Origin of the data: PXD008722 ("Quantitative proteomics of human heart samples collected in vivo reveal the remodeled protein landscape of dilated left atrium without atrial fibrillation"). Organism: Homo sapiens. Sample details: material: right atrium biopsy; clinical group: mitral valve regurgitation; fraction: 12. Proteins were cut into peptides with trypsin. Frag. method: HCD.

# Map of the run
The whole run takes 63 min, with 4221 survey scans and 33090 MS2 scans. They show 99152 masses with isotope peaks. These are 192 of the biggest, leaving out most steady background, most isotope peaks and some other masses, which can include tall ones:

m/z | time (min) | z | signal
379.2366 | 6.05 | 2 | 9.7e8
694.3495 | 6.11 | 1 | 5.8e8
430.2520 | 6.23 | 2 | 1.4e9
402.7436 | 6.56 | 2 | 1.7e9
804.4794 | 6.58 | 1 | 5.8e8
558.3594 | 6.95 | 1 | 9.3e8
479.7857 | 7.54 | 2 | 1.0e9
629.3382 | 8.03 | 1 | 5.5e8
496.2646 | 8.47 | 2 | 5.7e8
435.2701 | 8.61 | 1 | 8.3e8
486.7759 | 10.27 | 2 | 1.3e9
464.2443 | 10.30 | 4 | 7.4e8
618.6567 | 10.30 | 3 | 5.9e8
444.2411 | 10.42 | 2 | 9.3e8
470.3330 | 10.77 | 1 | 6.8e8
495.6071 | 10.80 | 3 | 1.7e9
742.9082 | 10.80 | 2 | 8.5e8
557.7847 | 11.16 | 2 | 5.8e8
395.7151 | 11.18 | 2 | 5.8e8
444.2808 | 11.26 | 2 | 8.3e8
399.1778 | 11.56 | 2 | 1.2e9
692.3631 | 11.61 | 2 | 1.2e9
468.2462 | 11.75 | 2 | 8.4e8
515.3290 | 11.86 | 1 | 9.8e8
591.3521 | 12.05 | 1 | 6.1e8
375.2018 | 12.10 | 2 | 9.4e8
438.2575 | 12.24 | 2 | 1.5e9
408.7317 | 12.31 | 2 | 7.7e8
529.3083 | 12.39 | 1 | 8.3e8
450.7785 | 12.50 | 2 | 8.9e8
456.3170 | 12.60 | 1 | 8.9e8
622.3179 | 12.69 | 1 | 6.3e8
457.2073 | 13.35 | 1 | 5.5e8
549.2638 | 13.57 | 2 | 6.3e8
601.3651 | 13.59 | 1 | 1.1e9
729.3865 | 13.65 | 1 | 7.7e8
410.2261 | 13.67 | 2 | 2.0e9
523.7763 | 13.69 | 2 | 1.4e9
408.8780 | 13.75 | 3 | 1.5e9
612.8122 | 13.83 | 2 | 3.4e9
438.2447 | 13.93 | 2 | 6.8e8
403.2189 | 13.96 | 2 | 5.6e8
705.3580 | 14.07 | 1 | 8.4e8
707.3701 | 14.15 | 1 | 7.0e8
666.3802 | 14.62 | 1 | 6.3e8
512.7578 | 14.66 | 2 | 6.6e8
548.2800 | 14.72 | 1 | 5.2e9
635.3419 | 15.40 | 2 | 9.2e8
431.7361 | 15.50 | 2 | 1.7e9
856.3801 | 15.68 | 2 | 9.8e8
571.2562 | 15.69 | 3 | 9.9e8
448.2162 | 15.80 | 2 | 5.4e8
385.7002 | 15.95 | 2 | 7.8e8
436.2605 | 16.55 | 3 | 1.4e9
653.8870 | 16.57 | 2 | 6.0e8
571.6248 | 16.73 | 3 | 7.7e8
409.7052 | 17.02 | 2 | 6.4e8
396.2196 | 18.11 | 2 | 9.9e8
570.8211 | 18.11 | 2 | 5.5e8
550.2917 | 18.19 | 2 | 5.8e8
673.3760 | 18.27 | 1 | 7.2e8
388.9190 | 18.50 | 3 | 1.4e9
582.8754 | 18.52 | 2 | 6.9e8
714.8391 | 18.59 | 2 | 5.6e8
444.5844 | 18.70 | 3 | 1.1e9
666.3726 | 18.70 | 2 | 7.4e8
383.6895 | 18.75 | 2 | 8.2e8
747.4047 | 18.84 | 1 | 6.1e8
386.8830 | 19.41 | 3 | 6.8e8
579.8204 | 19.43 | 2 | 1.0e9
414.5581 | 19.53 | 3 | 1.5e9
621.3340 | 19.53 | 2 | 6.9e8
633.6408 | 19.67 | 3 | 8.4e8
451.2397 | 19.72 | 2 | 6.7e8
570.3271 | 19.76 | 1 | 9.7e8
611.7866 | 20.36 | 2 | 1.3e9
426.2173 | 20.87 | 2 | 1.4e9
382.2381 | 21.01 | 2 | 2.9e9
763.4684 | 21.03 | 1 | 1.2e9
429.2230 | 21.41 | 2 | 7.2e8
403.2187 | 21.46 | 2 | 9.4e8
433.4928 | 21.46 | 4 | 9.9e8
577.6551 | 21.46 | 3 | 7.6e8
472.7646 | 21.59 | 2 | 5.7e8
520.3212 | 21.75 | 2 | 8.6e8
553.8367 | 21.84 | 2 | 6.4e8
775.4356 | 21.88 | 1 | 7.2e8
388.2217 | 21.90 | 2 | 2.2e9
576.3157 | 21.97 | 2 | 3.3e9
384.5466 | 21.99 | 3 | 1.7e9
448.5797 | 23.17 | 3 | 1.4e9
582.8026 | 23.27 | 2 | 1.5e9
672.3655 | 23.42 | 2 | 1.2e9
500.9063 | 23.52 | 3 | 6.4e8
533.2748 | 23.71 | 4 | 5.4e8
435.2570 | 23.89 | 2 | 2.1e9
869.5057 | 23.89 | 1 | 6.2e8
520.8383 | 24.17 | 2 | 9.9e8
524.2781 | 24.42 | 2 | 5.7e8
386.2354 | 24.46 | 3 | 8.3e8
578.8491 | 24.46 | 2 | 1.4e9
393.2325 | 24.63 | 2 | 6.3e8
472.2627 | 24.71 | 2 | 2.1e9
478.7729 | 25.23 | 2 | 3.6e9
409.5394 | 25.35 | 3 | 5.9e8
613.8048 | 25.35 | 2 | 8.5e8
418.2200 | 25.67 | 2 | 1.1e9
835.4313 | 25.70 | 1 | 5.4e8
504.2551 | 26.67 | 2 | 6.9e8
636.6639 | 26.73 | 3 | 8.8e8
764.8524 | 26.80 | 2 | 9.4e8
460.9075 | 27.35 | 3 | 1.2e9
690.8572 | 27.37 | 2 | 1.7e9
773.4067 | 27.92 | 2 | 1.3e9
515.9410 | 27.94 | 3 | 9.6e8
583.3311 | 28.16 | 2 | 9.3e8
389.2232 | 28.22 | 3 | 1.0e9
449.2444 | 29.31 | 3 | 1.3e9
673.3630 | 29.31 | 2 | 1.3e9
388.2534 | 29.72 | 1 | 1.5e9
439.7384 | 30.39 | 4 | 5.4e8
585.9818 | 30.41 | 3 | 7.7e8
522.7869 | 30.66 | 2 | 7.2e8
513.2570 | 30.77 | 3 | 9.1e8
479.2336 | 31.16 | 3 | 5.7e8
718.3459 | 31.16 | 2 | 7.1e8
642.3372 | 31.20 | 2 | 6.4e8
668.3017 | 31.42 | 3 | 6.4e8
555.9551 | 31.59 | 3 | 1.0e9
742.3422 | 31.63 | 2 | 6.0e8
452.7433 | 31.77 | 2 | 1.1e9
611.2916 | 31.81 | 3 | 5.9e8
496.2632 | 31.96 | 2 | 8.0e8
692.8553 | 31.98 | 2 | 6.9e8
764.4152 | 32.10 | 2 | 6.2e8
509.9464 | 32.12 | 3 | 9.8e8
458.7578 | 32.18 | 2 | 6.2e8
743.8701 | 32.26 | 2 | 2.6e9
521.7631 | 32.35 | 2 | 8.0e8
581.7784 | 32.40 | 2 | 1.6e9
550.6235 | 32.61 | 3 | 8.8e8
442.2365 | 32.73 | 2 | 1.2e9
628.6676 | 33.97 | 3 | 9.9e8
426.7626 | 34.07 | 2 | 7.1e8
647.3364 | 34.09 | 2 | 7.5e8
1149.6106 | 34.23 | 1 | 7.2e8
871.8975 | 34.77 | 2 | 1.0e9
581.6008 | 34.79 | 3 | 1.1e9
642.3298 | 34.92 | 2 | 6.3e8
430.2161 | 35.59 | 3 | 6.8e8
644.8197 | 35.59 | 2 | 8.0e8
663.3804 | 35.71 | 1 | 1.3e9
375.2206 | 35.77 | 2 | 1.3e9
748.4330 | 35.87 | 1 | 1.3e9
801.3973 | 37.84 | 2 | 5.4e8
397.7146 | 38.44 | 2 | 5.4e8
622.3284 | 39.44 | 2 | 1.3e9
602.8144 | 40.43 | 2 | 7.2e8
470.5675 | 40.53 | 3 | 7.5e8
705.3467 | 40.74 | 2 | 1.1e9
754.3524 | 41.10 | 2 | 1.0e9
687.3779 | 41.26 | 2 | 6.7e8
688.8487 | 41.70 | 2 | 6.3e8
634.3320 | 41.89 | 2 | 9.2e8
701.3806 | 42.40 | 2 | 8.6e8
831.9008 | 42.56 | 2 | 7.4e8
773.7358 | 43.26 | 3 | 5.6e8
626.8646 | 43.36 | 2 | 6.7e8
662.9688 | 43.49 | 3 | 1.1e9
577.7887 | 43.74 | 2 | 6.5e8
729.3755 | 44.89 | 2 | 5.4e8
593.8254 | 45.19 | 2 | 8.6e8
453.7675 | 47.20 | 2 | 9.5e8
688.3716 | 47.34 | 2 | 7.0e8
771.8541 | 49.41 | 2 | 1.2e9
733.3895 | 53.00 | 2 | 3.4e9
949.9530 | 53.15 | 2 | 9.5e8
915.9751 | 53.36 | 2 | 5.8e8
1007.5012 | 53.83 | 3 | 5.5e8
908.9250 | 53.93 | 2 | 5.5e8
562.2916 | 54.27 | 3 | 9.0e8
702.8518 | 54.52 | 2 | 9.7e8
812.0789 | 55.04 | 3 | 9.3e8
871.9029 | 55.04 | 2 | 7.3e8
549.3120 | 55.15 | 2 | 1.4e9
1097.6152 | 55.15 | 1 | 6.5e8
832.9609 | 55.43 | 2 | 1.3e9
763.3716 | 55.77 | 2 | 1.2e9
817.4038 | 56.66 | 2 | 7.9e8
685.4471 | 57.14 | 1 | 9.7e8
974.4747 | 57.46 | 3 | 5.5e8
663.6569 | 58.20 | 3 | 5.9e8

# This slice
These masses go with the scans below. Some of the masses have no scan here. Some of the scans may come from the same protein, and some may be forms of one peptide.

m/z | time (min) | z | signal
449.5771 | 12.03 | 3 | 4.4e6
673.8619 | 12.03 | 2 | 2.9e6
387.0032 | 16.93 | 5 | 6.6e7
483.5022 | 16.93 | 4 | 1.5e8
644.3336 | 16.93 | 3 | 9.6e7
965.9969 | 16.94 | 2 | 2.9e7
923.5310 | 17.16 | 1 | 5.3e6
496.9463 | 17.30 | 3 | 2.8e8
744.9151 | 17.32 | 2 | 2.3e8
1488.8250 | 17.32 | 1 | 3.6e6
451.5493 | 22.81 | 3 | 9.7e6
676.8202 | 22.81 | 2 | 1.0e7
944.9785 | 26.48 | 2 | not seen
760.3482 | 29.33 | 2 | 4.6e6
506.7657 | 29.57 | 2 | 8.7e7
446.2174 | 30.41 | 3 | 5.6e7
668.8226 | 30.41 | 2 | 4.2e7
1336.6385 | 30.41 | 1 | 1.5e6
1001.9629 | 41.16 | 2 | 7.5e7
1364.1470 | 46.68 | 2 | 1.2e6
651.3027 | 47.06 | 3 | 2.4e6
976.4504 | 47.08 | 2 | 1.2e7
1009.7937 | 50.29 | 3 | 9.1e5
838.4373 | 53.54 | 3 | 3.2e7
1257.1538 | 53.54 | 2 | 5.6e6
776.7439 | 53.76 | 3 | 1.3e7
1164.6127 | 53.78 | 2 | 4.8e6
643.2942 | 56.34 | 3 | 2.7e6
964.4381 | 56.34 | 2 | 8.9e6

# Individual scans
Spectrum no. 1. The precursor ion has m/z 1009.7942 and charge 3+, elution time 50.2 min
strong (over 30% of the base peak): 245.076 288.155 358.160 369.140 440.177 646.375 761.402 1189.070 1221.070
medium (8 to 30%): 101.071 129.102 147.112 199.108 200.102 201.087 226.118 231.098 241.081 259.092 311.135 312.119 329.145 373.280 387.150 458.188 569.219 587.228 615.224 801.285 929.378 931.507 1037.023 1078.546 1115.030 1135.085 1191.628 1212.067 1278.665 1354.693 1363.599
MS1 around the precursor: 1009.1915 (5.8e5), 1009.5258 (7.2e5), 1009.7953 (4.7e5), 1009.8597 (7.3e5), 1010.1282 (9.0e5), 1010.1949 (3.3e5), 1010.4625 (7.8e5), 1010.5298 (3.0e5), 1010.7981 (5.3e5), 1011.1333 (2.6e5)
Peptide matches:
#1 EEQAEPDGTEDADKSAYLM[Oxidation]GLN[Deamidated]SADLLK, 0.90
Assigned peaks: y1 (147.112), y3 (373.280), y6 (646.375), y7 (761.402), y9 (931.507), y10 (1078.546), y11 (1191.628), y12 (1354.693), y21^2 (1115.030), y23^2 (1221.070), b2 (259.092), b3 (387.150), b4 (458.188), b5 (587.228), y1-18 (129.102), y23-64^2 (1189.070), y23-18^2 (1212.067), b2-18 (241.081), b3-18 (369.140), b4-18 (440.177), b5-18 (569.219), a2 (231.098), internal QA (200.102), internal AE (201.087), internal ED (245.076), internal EQA-18 (311.135), internal EQA (329.145), internal PDGTED (615.224), imm Q (101.071)

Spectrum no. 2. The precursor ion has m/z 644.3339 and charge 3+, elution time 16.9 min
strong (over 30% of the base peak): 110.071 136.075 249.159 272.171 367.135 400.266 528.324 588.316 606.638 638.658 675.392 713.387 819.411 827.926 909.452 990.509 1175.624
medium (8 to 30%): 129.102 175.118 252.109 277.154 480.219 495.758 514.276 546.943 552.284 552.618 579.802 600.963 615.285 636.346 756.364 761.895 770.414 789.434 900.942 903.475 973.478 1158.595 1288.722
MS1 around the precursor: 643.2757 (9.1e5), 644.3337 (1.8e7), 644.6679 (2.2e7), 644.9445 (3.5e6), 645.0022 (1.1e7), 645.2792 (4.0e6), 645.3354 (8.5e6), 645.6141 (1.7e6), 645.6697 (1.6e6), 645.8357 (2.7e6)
Peptide matches:
#1 LYDNHLGKSNNFQKPR, 0.99
Assigned peaks: y1 (175.118), y2 (272.171), y3 (400.266), y4 (528.324), y5 (675.392), y6 (789.434), y7 (903.475), y8 (990.509), y8^2 (495.758), y10 (1175.624), y10^2 (588.316), y12^2 (713.387), y13^2 (770.414), y14^2 (827.926), y14^3 (552.284), y15^2 (909.452), y15^3 (606.638), b2 (277.154), b6 (756.364), y8-17 (973.478), y10-17 (1158.595), y10-17^2 (579.802), y11-17^2 (636.346), y13-17^2 (761.895), y14-17^2 (819.411), y15-17^2 (900.942), a2 (249.159), parent-17^3 (638.658), internal NH (252.109), internal DNH (367.135), internal DNHL (480.219), imm H (110.071), imm Y (136.075), y14^3 13C (552.618)

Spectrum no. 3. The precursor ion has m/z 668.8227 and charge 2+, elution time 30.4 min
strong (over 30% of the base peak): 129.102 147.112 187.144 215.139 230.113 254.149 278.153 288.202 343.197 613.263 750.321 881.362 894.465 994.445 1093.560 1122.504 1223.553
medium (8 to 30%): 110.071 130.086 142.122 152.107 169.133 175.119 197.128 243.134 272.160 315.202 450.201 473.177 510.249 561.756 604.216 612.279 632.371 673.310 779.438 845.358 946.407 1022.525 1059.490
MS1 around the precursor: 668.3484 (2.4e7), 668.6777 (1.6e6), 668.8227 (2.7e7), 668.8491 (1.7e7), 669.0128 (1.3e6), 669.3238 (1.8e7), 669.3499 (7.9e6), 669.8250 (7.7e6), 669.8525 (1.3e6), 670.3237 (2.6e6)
Peptide matches:
#1 LTGAIMHYGN[Deamidated]MK, 0.98
Assigned peaks: y1 (147.112), y2 (278.153), y4 (450.201), y5 (613.263), y6 (750.321), y7 (881.362), y8 (994.445), y10 (1122.504), y10^2 (561.756), y11 (1223.553), y11^2 (612.279), b2 (215.139), b3 (272.160), b4 (343.197), b10 (1059.490), y1-18 (129.102), y1-17 (130.086), b2-18 (197.128), b3-18 (254.149), a2 (187.144), a4 (315.202), internal TGA (230.113), internal HYGN[Deamidated] (473.177), imm H (110.071)

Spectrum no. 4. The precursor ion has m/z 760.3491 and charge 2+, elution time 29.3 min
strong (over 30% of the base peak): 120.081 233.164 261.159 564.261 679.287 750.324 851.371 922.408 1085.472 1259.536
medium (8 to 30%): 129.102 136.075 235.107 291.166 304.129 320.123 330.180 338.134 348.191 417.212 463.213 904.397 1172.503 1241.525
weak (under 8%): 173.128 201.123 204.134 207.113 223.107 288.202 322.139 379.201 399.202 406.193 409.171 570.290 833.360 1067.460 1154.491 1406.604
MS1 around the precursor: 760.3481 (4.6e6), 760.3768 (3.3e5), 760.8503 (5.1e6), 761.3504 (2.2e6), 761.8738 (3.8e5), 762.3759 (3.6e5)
Peptide matches:
#1 LFSSYATADTGDSGK, 0.99
Assigned peaks: y2 (204.134), y3 (291.166), y4 (406.193), y5 (463.213), y6 (564.261), y7 (679.287), y8 (750.324), y9 (851.371), y10 (922.408), y11 (1085.472), y12 (1172.503), y13 (1259.536), y14 (1406.604), b2 (261.159), b3 (348.191), y1-18 (129.102), y9-18 (833.360), y10-18 (904.397), y11-18 (1067.460), y12-18 (1154.491), y13-18 (1241.525), b3-18 (330.180), b4-18 (417.212), a2 (233.164), internal FS-28 (207.113), internal FS (235.107), internal FSS-18 (304.129), internal SSY-18 (320.123), internal FSS (322.139), internal SSY (338.134), internal SSYA (409.171), imm F (120.081), imm Y (136.075)

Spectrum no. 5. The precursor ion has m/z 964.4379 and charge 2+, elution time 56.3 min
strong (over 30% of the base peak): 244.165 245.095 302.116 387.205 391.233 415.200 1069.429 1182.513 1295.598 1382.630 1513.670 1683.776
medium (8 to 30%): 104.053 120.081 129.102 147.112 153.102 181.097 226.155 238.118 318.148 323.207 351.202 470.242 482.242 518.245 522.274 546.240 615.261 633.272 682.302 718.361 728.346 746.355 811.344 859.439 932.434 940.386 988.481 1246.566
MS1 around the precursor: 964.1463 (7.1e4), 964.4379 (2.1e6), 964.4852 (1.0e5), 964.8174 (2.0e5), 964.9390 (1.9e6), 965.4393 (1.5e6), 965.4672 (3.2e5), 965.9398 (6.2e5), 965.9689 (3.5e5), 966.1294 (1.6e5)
Peptide matches:
#1 PM[Oxidation]GIMSILEEEC[Carbamidomethyl]MFPK, 0.90
#2 P[Oxidation]MGIMSILEEEC[Carbamidomethyl]MFPK, 0.10
Same sequence; the site is what is uncertain.
Assigned peaks for the first candidate: y1 (147.112), y2 (244.165), y3 (391.233), y4 (522.274), y5 (682.302), y6 (811.344), y7 (940.386), y8 (1069.429), y9 (1182.513), y10 (1295.598), y11 (1382.630), y12 (1513.670), y14 (1683.776), b2 (245.095), b3 (302.116), b4 (415.200), b5 (546.240), b6 (633.272), b7 (746.355), b8 (859.439), b9 (988.481), b11 (1246.566), y1-18 (129.102), y2-18 (226.155), b2-64 (181.097), b3-64 (238.118), b4-64 (351.202), b5-64 (482.242), b6-18 (615.261), b7-18 (728.346), a4 (387.205), a5 (518.245), a7 (718.361), parent-64^2 (932.434), internal M[Oxidation]GI (318.148), imm M (104.053), imm F (120.081)

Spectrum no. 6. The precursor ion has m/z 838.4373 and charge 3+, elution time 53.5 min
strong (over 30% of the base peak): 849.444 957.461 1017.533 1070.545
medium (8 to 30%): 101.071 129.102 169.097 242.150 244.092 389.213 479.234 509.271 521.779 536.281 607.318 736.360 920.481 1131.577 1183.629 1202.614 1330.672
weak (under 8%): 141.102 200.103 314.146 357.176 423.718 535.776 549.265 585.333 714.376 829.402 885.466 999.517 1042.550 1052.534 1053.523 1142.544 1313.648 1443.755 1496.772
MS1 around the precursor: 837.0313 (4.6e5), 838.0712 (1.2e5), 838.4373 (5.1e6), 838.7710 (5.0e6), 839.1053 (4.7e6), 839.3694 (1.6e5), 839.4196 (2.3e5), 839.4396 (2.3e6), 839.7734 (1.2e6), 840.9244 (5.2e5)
Peptide matches:
#1 ANKGTLEDQIIQANPALEAFGNAK, 0.99
Assigned peaks: y4 (389.213), y5 (536.281), y6 (607.318), y7 (736.360), y8 (849.444), y9 (920.481), y10 (1017.533), y10^2 (509.271), y11 (1131.577), y12 (1202.614), y13 (1330.672), y14 (1443.755), b6 (585.333), b7 (714.376), b8 (829.402), b9 (957.461), b9^2 (479.234), b10 (1070.545), b10^2 (535.776), b11 (1183.629), b14 (1496.772), y1-18 (129.102), y10-18 (999.517), y13-17 (1313.648), b10-18 (1052.534), b10-17 (1053.523), a10 (1042.550), internal PA-28 (141.102), internal PA (169.097), internal QA (200.103), internal QI (242.150), internal DQ (244.092), internal QAN (314.146), internal DQI (357.176), imm Q (101.071)

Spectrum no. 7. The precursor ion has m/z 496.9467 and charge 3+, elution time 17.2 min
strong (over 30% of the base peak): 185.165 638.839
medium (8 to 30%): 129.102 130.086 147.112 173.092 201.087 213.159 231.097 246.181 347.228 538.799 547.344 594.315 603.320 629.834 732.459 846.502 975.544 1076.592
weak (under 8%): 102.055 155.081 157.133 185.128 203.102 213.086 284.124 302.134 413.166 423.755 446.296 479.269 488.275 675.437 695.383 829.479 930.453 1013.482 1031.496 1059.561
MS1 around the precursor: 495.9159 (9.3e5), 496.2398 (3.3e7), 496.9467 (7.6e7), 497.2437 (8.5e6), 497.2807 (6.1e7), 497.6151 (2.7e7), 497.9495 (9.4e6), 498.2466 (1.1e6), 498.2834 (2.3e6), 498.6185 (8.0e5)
Peptide matches:
#1 VIAETENGKTVTVK, 0.99
Assigned peaks: y1 (147.112), y2 (246.181), y3 (347.228), y4 (446.296), y5 (547.344), y6 (675.437), y7 (732.459), y8 (846.502), y8^2 (423.755), y9 (975.544), y9^2 (488.275), y10 (1076.592), y10^2 (538.799), y11^2 (603.320), y12^2 (638.839), y13^2 (695.383), b2 (213.159), y1-18 (129.102), y1-17 (130.086), y8-17 (829.479), y9-18^2 (479.269), y10-17 (1059.561), y11-18^2 (594.315), y12-18^2 (629.834), a2 (185.165), internal IA-28 (157.133), internal AE-28 (173.092), internal IA (185.128), internal AE (201.087), internal ET-28 (203.102), internal ET-18 (213.086), internal ET (231.097), internal AET-18 (284.124), internal AET (302.134), imm E (102.055)

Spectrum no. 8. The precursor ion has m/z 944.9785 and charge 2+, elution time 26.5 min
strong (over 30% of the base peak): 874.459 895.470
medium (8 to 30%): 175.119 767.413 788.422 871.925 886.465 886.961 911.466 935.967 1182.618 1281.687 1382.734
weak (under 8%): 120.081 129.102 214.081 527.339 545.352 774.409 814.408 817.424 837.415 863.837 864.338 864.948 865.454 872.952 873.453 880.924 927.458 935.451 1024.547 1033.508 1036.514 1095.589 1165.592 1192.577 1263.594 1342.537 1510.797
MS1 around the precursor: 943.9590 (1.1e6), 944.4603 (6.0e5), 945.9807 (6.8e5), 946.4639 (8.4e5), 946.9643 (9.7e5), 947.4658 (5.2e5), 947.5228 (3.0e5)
Peptide matches:
#1 GSSFQTVSALHRENLN[Deamidated]K, 0.95
Assigned peaks: y6 (774.409), y7 (911.466), y8 (1024.547), y9 (1095.589), y10 (1182.618), y11 (1281.687), y12 (1382.734), y13 (1510.797), y15^2 (872.952), b15^2 (814.408), b16^2 (871.925), y1-18 (129.102), y10-17 (1165.592), b3-18 (214.081), parent-18^2 (935.967), imm F (120.081), y15^2 13C (873.453)

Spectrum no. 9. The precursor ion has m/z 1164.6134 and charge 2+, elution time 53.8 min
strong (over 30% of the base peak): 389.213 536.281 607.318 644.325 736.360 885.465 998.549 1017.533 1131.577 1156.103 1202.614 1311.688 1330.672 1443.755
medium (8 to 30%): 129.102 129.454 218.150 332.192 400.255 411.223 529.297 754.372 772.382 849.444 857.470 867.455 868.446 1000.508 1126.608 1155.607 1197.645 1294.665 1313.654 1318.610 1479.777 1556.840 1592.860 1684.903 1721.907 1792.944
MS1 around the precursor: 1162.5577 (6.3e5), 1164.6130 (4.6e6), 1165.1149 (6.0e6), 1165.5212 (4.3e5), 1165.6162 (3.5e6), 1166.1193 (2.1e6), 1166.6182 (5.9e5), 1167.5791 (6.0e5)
Against scan 6, this peptide measures about 185.08 Da lighter. The peaks in common include scan 6's y6, y7, y8, y10, y11, y12, y13 and y14. Shifted by that mass: that scan's b6 to 400.255 (b4 here), b7 to 529.297 (b5 here), b8 to 644.325 (b6 here), b9 to 772.382 (b7 here), b10 to 885.465 (b8 here).
Peptide matches:
#1 KGTLEDQIIQANPALEAFGNAK, 0.99
Assigned peaks: y2 (218.150), y3 (332.192), y4 (389.213), y5 (536.281), y6 (607.318), y7 (736.360), y8 (849.444), y10 (1017.533), y11 (1131.577), y12 (1202.614), y13 (1330.672), y14 (1443.755), y15 (1556.840), y16 (1684.903), b4 (400.255), b5 (529.297), b6 (644.325), b7 (772.382), b8 (885.465), b9 (998.549), b10 (1126.608), b11 (1197.645), b12 (1311.688), b14 (1479.777), b15 (1592.860), b16 (1721.907), b17 (1792.944), y1-18 (129.102), y10-17 (1000.508), y13-17 (1313.654), b7-18 (754.372), b8-18 (867.455), b8-17 (868.446), b12-17 (1294.665), a8 (857.470), parent-18^2 (1155.607), parent-17^2 (1156.103), internal PALE (411.223)

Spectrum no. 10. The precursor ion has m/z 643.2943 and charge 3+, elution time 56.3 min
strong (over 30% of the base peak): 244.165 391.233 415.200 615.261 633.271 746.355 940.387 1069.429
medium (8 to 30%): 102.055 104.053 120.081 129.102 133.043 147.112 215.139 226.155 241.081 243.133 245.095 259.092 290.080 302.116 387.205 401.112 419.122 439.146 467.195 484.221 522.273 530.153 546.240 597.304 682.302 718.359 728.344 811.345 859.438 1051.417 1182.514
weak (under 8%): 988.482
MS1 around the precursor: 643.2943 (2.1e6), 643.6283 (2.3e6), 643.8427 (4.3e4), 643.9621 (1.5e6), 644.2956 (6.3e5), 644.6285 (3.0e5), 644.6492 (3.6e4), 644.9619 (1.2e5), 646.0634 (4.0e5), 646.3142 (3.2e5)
The same neutral mass as scan 5, in a different charge state and at about the same time. Recurring here: scan 5's y2, y3, y4, y5, y6, y7, y8 and y9.
Peptide matches:
#1 PM[Oxidation]GIMSILEEEC[Carbamidomethyl]MFPK, 0.90
#2 P[Oxidation]MGIMSILEEEC[Carbamidomethyl]MFPK, 0.10
Same sequence; the site is what is uncertain.
Assigned peaks for the first candidate: y1 (147.112), y2 (244.165), y3 (391.233), y4 (522.273), y5 (682.302), y6 (811.345), y7 (940.387), y8 (1069.429), y9 (1182.514), b2 (245.095), b3 (302.116), b4 (415.200), b5 (546.240), b6 (633.271), b7 (746.355), b8 (859.438), b9 (988.482), y1-18 (129.102), y2-18 (226.155), y8-18 (1051.417), b6-18 (615.261), b7-18 (728.344), a4 (387.205), a7 (718.359), internal LE-28 (215.139), internal EE-18 (241.081), internal LE (243.133), internal EE (259.092), internal EC[Carbamidomethyl] (290.080), internal EEC[Carbamidomethyl]-18 (401.112), internal EEC[Carbamidomethyl] (419.122), internal C[Carbamidomethyl]MF (439.146), imm E (102.055), imm M (104.053), imm F (120.081), imm C(cam) (133.043)

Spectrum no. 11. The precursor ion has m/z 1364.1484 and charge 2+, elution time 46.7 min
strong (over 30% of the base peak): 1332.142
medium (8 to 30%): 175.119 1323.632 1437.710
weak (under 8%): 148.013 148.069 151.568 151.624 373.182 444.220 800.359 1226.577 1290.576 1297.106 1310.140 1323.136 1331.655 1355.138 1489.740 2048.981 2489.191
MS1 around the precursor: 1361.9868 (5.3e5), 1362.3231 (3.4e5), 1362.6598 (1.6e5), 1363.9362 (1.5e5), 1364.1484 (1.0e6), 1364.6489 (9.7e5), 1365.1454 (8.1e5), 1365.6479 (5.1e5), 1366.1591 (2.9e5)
Peptide matches:
#1 RSEAPPHIFSISDNAYQYM[Oxidation]LTDR, 0.60
Assigned peaks: y1 (175.119), y10 (1290.576), b3 (373.182), b4 (444.220), b13 (1437.710), y10-64 (1226.577), parent-64^2 (1332.142), parent-18^2 (1355.138)

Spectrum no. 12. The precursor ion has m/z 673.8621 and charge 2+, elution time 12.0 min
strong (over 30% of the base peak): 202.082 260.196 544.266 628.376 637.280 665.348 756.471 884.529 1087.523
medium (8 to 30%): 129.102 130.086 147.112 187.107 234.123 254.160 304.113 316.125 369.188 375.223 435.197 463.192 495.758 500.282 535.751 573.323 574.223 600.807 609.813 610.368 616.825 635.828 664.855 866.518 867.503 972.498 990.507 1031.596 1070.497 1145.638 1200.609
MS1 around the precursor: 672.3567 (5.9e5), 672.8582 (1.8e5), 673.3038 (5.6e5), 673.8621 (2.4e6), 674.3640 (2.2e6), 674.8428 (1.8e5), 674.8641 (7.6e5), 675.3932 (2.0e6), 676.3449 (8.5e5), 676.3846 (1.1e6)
Peptide matches:
#1 SNNFQKPRN[Deamidated]IK, 0.99
Assigned peaks: y1 (147.112), y2 (260.196), y3 (375.223), y5 (628.376), y6 (756.471), y7 (884.529), y8 (1031.596), y9 (1145.638), y9^2 (573.323), b2 (202.082), b3 (316.125), b4 (463.192), b8 (972.498), b9 (1087.523), b9^2 (544.266), b10 (1200.609), b10^2 (600.807), y1-18 (129.102), y1-17 (130.086), y7-17 (867.503), b5-17 (574.223), b9-17 (1070.497), b9-17^2 (535.751), a4 (435.197), parent-18^2 (664.855), parent-17^2 (665.348), internal PR (254.160), internal PRN[Deamidated] (369.188)

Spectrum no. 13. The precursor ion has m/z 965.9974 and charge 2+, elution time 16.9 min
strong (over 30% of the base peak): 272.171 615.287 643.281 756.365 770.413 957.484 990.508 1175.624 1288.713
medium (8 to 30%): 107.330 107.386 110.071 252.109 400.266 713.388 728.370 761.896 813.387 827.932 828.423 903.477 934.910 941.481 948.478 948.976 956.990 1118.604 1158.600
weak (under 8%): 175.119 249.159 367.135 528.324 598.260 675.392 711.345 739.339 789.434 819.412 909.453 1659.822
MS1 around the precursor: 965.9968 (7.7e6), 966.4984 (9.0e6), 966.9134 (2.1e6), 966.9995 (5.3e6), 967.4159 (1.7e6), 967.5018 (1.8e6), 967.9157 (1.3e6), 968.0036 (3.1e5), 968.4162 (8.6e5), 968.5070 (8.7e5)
Same neutral mass as scan 2, in a different charge state and at about the same time. Recurring here: that scan's y5, y6, y7, y8, y10, y12^2, y13^2 and y15^2.
Peptide matches:
#1 LYDNHLGKSNNFQKPR, 0.99
Assigned peaks: y1 (175.119), y2 (272.171), y3 (400.266), y4 (528.324), y5 (675.392), y6 (789.434), y7 (903.477), y8 (990.508), y9 (1118.604), y10 (1175.624), y11 (1288.713), y12^2 (713.388), y13^2 (770.413), y15^2 (909.453), b5 (643.281), b6 (756.365), b7 (813.387), b8 (941.481), b14 (1659.822), y10-17 (1158.600), y13-17^2 (761.896), y14-17^2 (819.412), b6-17 (739.339), a2 (249.159), a5 (615.287), a6 (728.370), parent-18^2 (956.990), parent-17^2 (957.484), internal NH (252.109), internal DNH (367.135), imm H (110.071)

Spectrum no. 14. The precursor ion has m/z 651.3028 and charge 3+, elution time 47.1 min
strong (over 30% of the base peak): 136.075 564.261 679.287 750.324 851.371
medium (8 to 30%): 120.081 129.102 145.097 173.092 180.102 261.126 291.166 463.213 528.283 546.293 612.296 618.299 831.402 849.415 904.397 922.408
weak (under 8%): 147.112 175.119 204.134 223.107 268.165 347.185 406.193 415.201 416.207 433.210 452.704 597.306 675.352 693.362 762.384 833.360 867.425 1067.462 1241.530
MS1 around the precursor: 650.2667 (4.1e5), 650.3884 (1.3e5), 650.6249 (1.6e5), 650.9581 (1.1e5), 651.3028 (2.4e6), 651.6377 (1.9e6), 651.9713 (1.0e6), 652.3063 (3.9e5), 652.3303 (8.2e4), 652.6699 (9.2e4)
Relative to scan 4, the neutral mass is about 432.20 Da heavier. The peaks in common include scan 4's y3, y4, y5, y6, y7, y8, y9 and y10. Shifted by that mass: that scan's b2 to 693.362 (b6 here).
Peptide matches:
#1 LM[Oxidation]ATLFSSYATADTGDSGK, 0.99
Assigned peaks: y1 (147.112), y2 (204.134), y3 (291.166), y4 (406.193), y5 (463.213), y6 (564.261), y7 (679.287), y8 (750.324), y9 (851.371), y10 (922.408), b2 (261.126), b4 (433.210), b5 (546.293), b6 (693.362), b8 (867.425), y1-18 (129.102), y5-18^2 (223.107), y9-18 (833.360), y10-18 (904.397), y10-18^2 (452.704), y11-18 (1067.462), y13-18 (1241.530), b3-64 (268.165), b4-18 (415.201), b5-18 (528.283), b6-18 (675.352), b7-18 (762.384), b8-18 (849.415), internal AT-28 (145.097), internal AT (173.092), imm F (120.081), imm Y (136.075)

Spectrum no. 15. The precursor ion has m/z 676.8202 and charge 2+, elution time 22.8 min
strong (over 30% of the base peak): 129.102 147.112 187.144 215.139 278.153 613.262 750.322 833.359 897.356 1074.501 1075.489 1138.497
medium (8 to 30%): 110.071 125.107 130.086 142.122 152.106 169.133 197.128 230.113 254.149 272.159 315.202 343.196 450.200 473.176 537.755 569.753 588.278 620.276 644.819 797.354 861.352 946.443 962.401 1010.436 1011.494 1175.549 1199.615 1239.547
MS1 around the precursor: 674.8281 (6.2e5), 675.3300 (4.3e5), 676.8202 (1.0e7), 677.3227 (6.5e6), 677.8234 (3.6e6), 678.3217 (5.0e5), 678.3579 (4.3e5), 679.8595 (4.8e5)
Compared with scan 3, the neutral mass is about 15.99 Da heavier. The peaks in common include scan 3's b2, b3, b4, y1, y2, y4, y5 and y6. Moved by the same mass, divided by the ion's charge: scan 3's b10 to 1075.489, y7 to 897.356, y8 to 1010.436, y10 to 1138.497, y10^2 to 569.753.
Peptide matches:
#1 LTGAIM[Oxidation]HYGN[Deamidated]MK, 0.99
Assigned peaks: y1 (147.112), y2 (278.153), y4 (450.200), y5 (613.262), y6 (750.322), y7 (897.356), y8 (1010.436), y10 (1138.497), y10^2 (569.753), y11 (1239.547), y11^2 (620.276), b2 (215.139), b3 (272.159), b4 (343.196), b10 (1075.489), y1-18 (129.102), y1-17 (130.086), y7-64 (833.359), y8-64 (946.443), y10-64 (1074.501), y10-64^2 (537.755), y11-64 (1175.549), y11-64^2 (588.278), b2-18 (197.128), b3-18 (254.149), a2 (187.144), a4 (315.202), parent-64^2 (644.819), internal TGA (230.113), internal HYGN[Deamidated] (473.176), imm H (110.071)

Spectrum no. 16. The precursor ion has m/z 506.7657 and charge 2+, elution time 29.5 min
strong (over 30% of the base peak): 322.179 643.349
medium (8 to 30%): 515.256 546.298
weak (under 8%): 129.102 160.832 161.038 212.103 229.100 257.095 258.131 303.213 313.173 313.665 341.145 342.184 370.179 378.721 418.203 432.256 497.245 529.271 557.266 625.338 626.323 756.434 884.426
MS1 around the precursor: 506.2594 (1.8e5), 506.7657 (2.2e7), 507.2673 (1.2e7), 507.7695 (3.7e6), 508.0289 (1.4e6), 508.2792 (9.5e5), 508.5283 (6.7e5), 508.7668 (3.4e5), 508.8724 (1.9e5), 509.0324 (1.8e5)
Peptide matches:
#1 C[Pyro-carbamidomethyl]IIPNERK, 0.75
Assigned peaks: y2 (303.213), y3 (432.256), y4 (546.298), y5 (643.349), y5^2 (322.179), y6 (756.434), y6^2 (378.721), b2 (257.095), b3 (370.179), y1-18 (129.102), y4-17 (529.271), y5-18 (625.338), y5-17 (626.323), y5-18^2 (313.173), y5-17^2 (313.665), a2 (229.100), a3 (342.184), internal PN (212.103), internal PNE (341.145), internal PNER (497.245)

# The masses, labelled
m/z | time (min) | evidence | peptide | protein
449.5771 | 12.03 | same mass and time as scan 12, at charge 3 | SNNFQKPRN[Deamidated]IK | MYH6
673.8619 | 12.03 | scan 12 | SNNFQKPRN[Deamidated]IK | MYH6
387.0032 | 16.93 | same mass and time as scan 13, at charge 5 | LYDNHLGKSNNFQKPR | MYH6
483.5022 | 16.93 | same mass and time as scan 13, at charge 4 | LYDNHLGKSNNFQKPR | MYH6
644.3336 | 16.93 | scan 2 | LYDNHLGKSNNFQKPR | MYH6
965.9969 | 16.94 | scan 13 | LYDNHLGKSNNFQKPR | MYH6
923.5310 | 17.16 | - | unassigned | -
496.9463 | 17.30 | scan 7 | VIAETENGKTVTVK | MYH6
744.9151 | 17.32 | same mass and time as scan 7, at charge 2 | VIAETENGKTVTVK | MYH6
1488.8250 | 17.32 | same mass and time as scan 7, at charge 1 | VIAETENGKTVTVK | MYH6
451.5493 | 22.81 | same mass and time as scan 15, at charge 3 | LTGAIM[Oxidation]HYGN[Deamidated]MK | MYH6
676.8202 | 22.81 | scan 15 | LTGAIM[Oxidation]HYGN[Deamidated]MK | MYH6
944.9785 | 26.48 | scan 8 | GSSFQTVSALHRENLN[Deamidated]K | MYH6 (or a close relative)
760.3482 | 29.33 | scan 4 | LFSSYATADTGDSGK | MYH6
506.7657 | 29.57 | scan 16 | C[Pyro-carbamidomethyl]IIPNERK (uncertain) | MYH6, if the peptide is right
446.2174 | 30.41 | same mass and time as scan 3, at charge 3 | LTGAIMHYGN[Deamidated]MK | MYH6
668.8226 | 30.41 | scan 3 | LTGAIMHYGN[Deamidated]MK | MYH6
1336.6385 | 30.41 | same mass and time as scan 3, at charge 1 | LTGAIMHYGN[Deamidated]MK | MYH6
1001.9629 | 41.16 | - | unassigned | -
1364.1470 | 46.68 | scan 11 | RSEAPPHIFSISDNAYQYM[Oxidation]LTDR (uncertain) | MYH6 (or a close relative), if the peptide is right
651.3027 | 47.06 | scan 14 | LM[Oxidation]ATLFSSYATADTGDSGK | MYH6
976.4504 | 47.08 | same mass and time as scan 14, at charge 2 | LM[Oxidation]ATLFSSYATADTGDSGK | MYH6
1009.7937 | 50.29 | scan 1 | EEQAEPDGTEDADKSAYLM[Oxidation]GLN[Deamidated]SADLLK | MYH6
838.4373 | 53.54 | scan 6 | ANKGTLEDQIIQANPALEAFGNAK | MYH6
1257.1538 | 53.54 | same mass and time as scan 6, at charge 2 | ANKGTLEDQIIQANPALEAFGNAK | MYH6
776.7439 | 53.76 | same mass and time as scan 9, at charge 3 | KGTLEDQIIQANPALEAFGNAK | MYH6 (or a close relative)
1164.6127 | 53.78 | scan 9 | KGTLEDQIIQANPALEAFGNAK | MYH6 (or a close relative)
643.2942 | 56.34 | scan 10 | PM[Oxidation]GIMSILEEEC[Carbamidomethyl]MFPK (site uncertain) | MYH6 (or a close relative)
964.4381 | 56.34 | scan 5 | PM[Oxidation]GIMSILEEEC[Carbamidomethyl]MFPK (site uncertain) | MYH6 (or a close relative)

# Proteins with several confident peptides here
- Scans 1, 2, 3, 4, 5, 6, 7, 8, 9, 10, 12, 13, 14 and 15: 11 peptides of Myosin-6 (MYH6, P13533). These scans cover residues 59-72, 212-235, 353-364, 371-398, 528-543, 553-571, 617-635 and 643-659 of its 1939 residues. 3 of the peptides could also come from a close relative. Scans 11 and 16 may belong here too.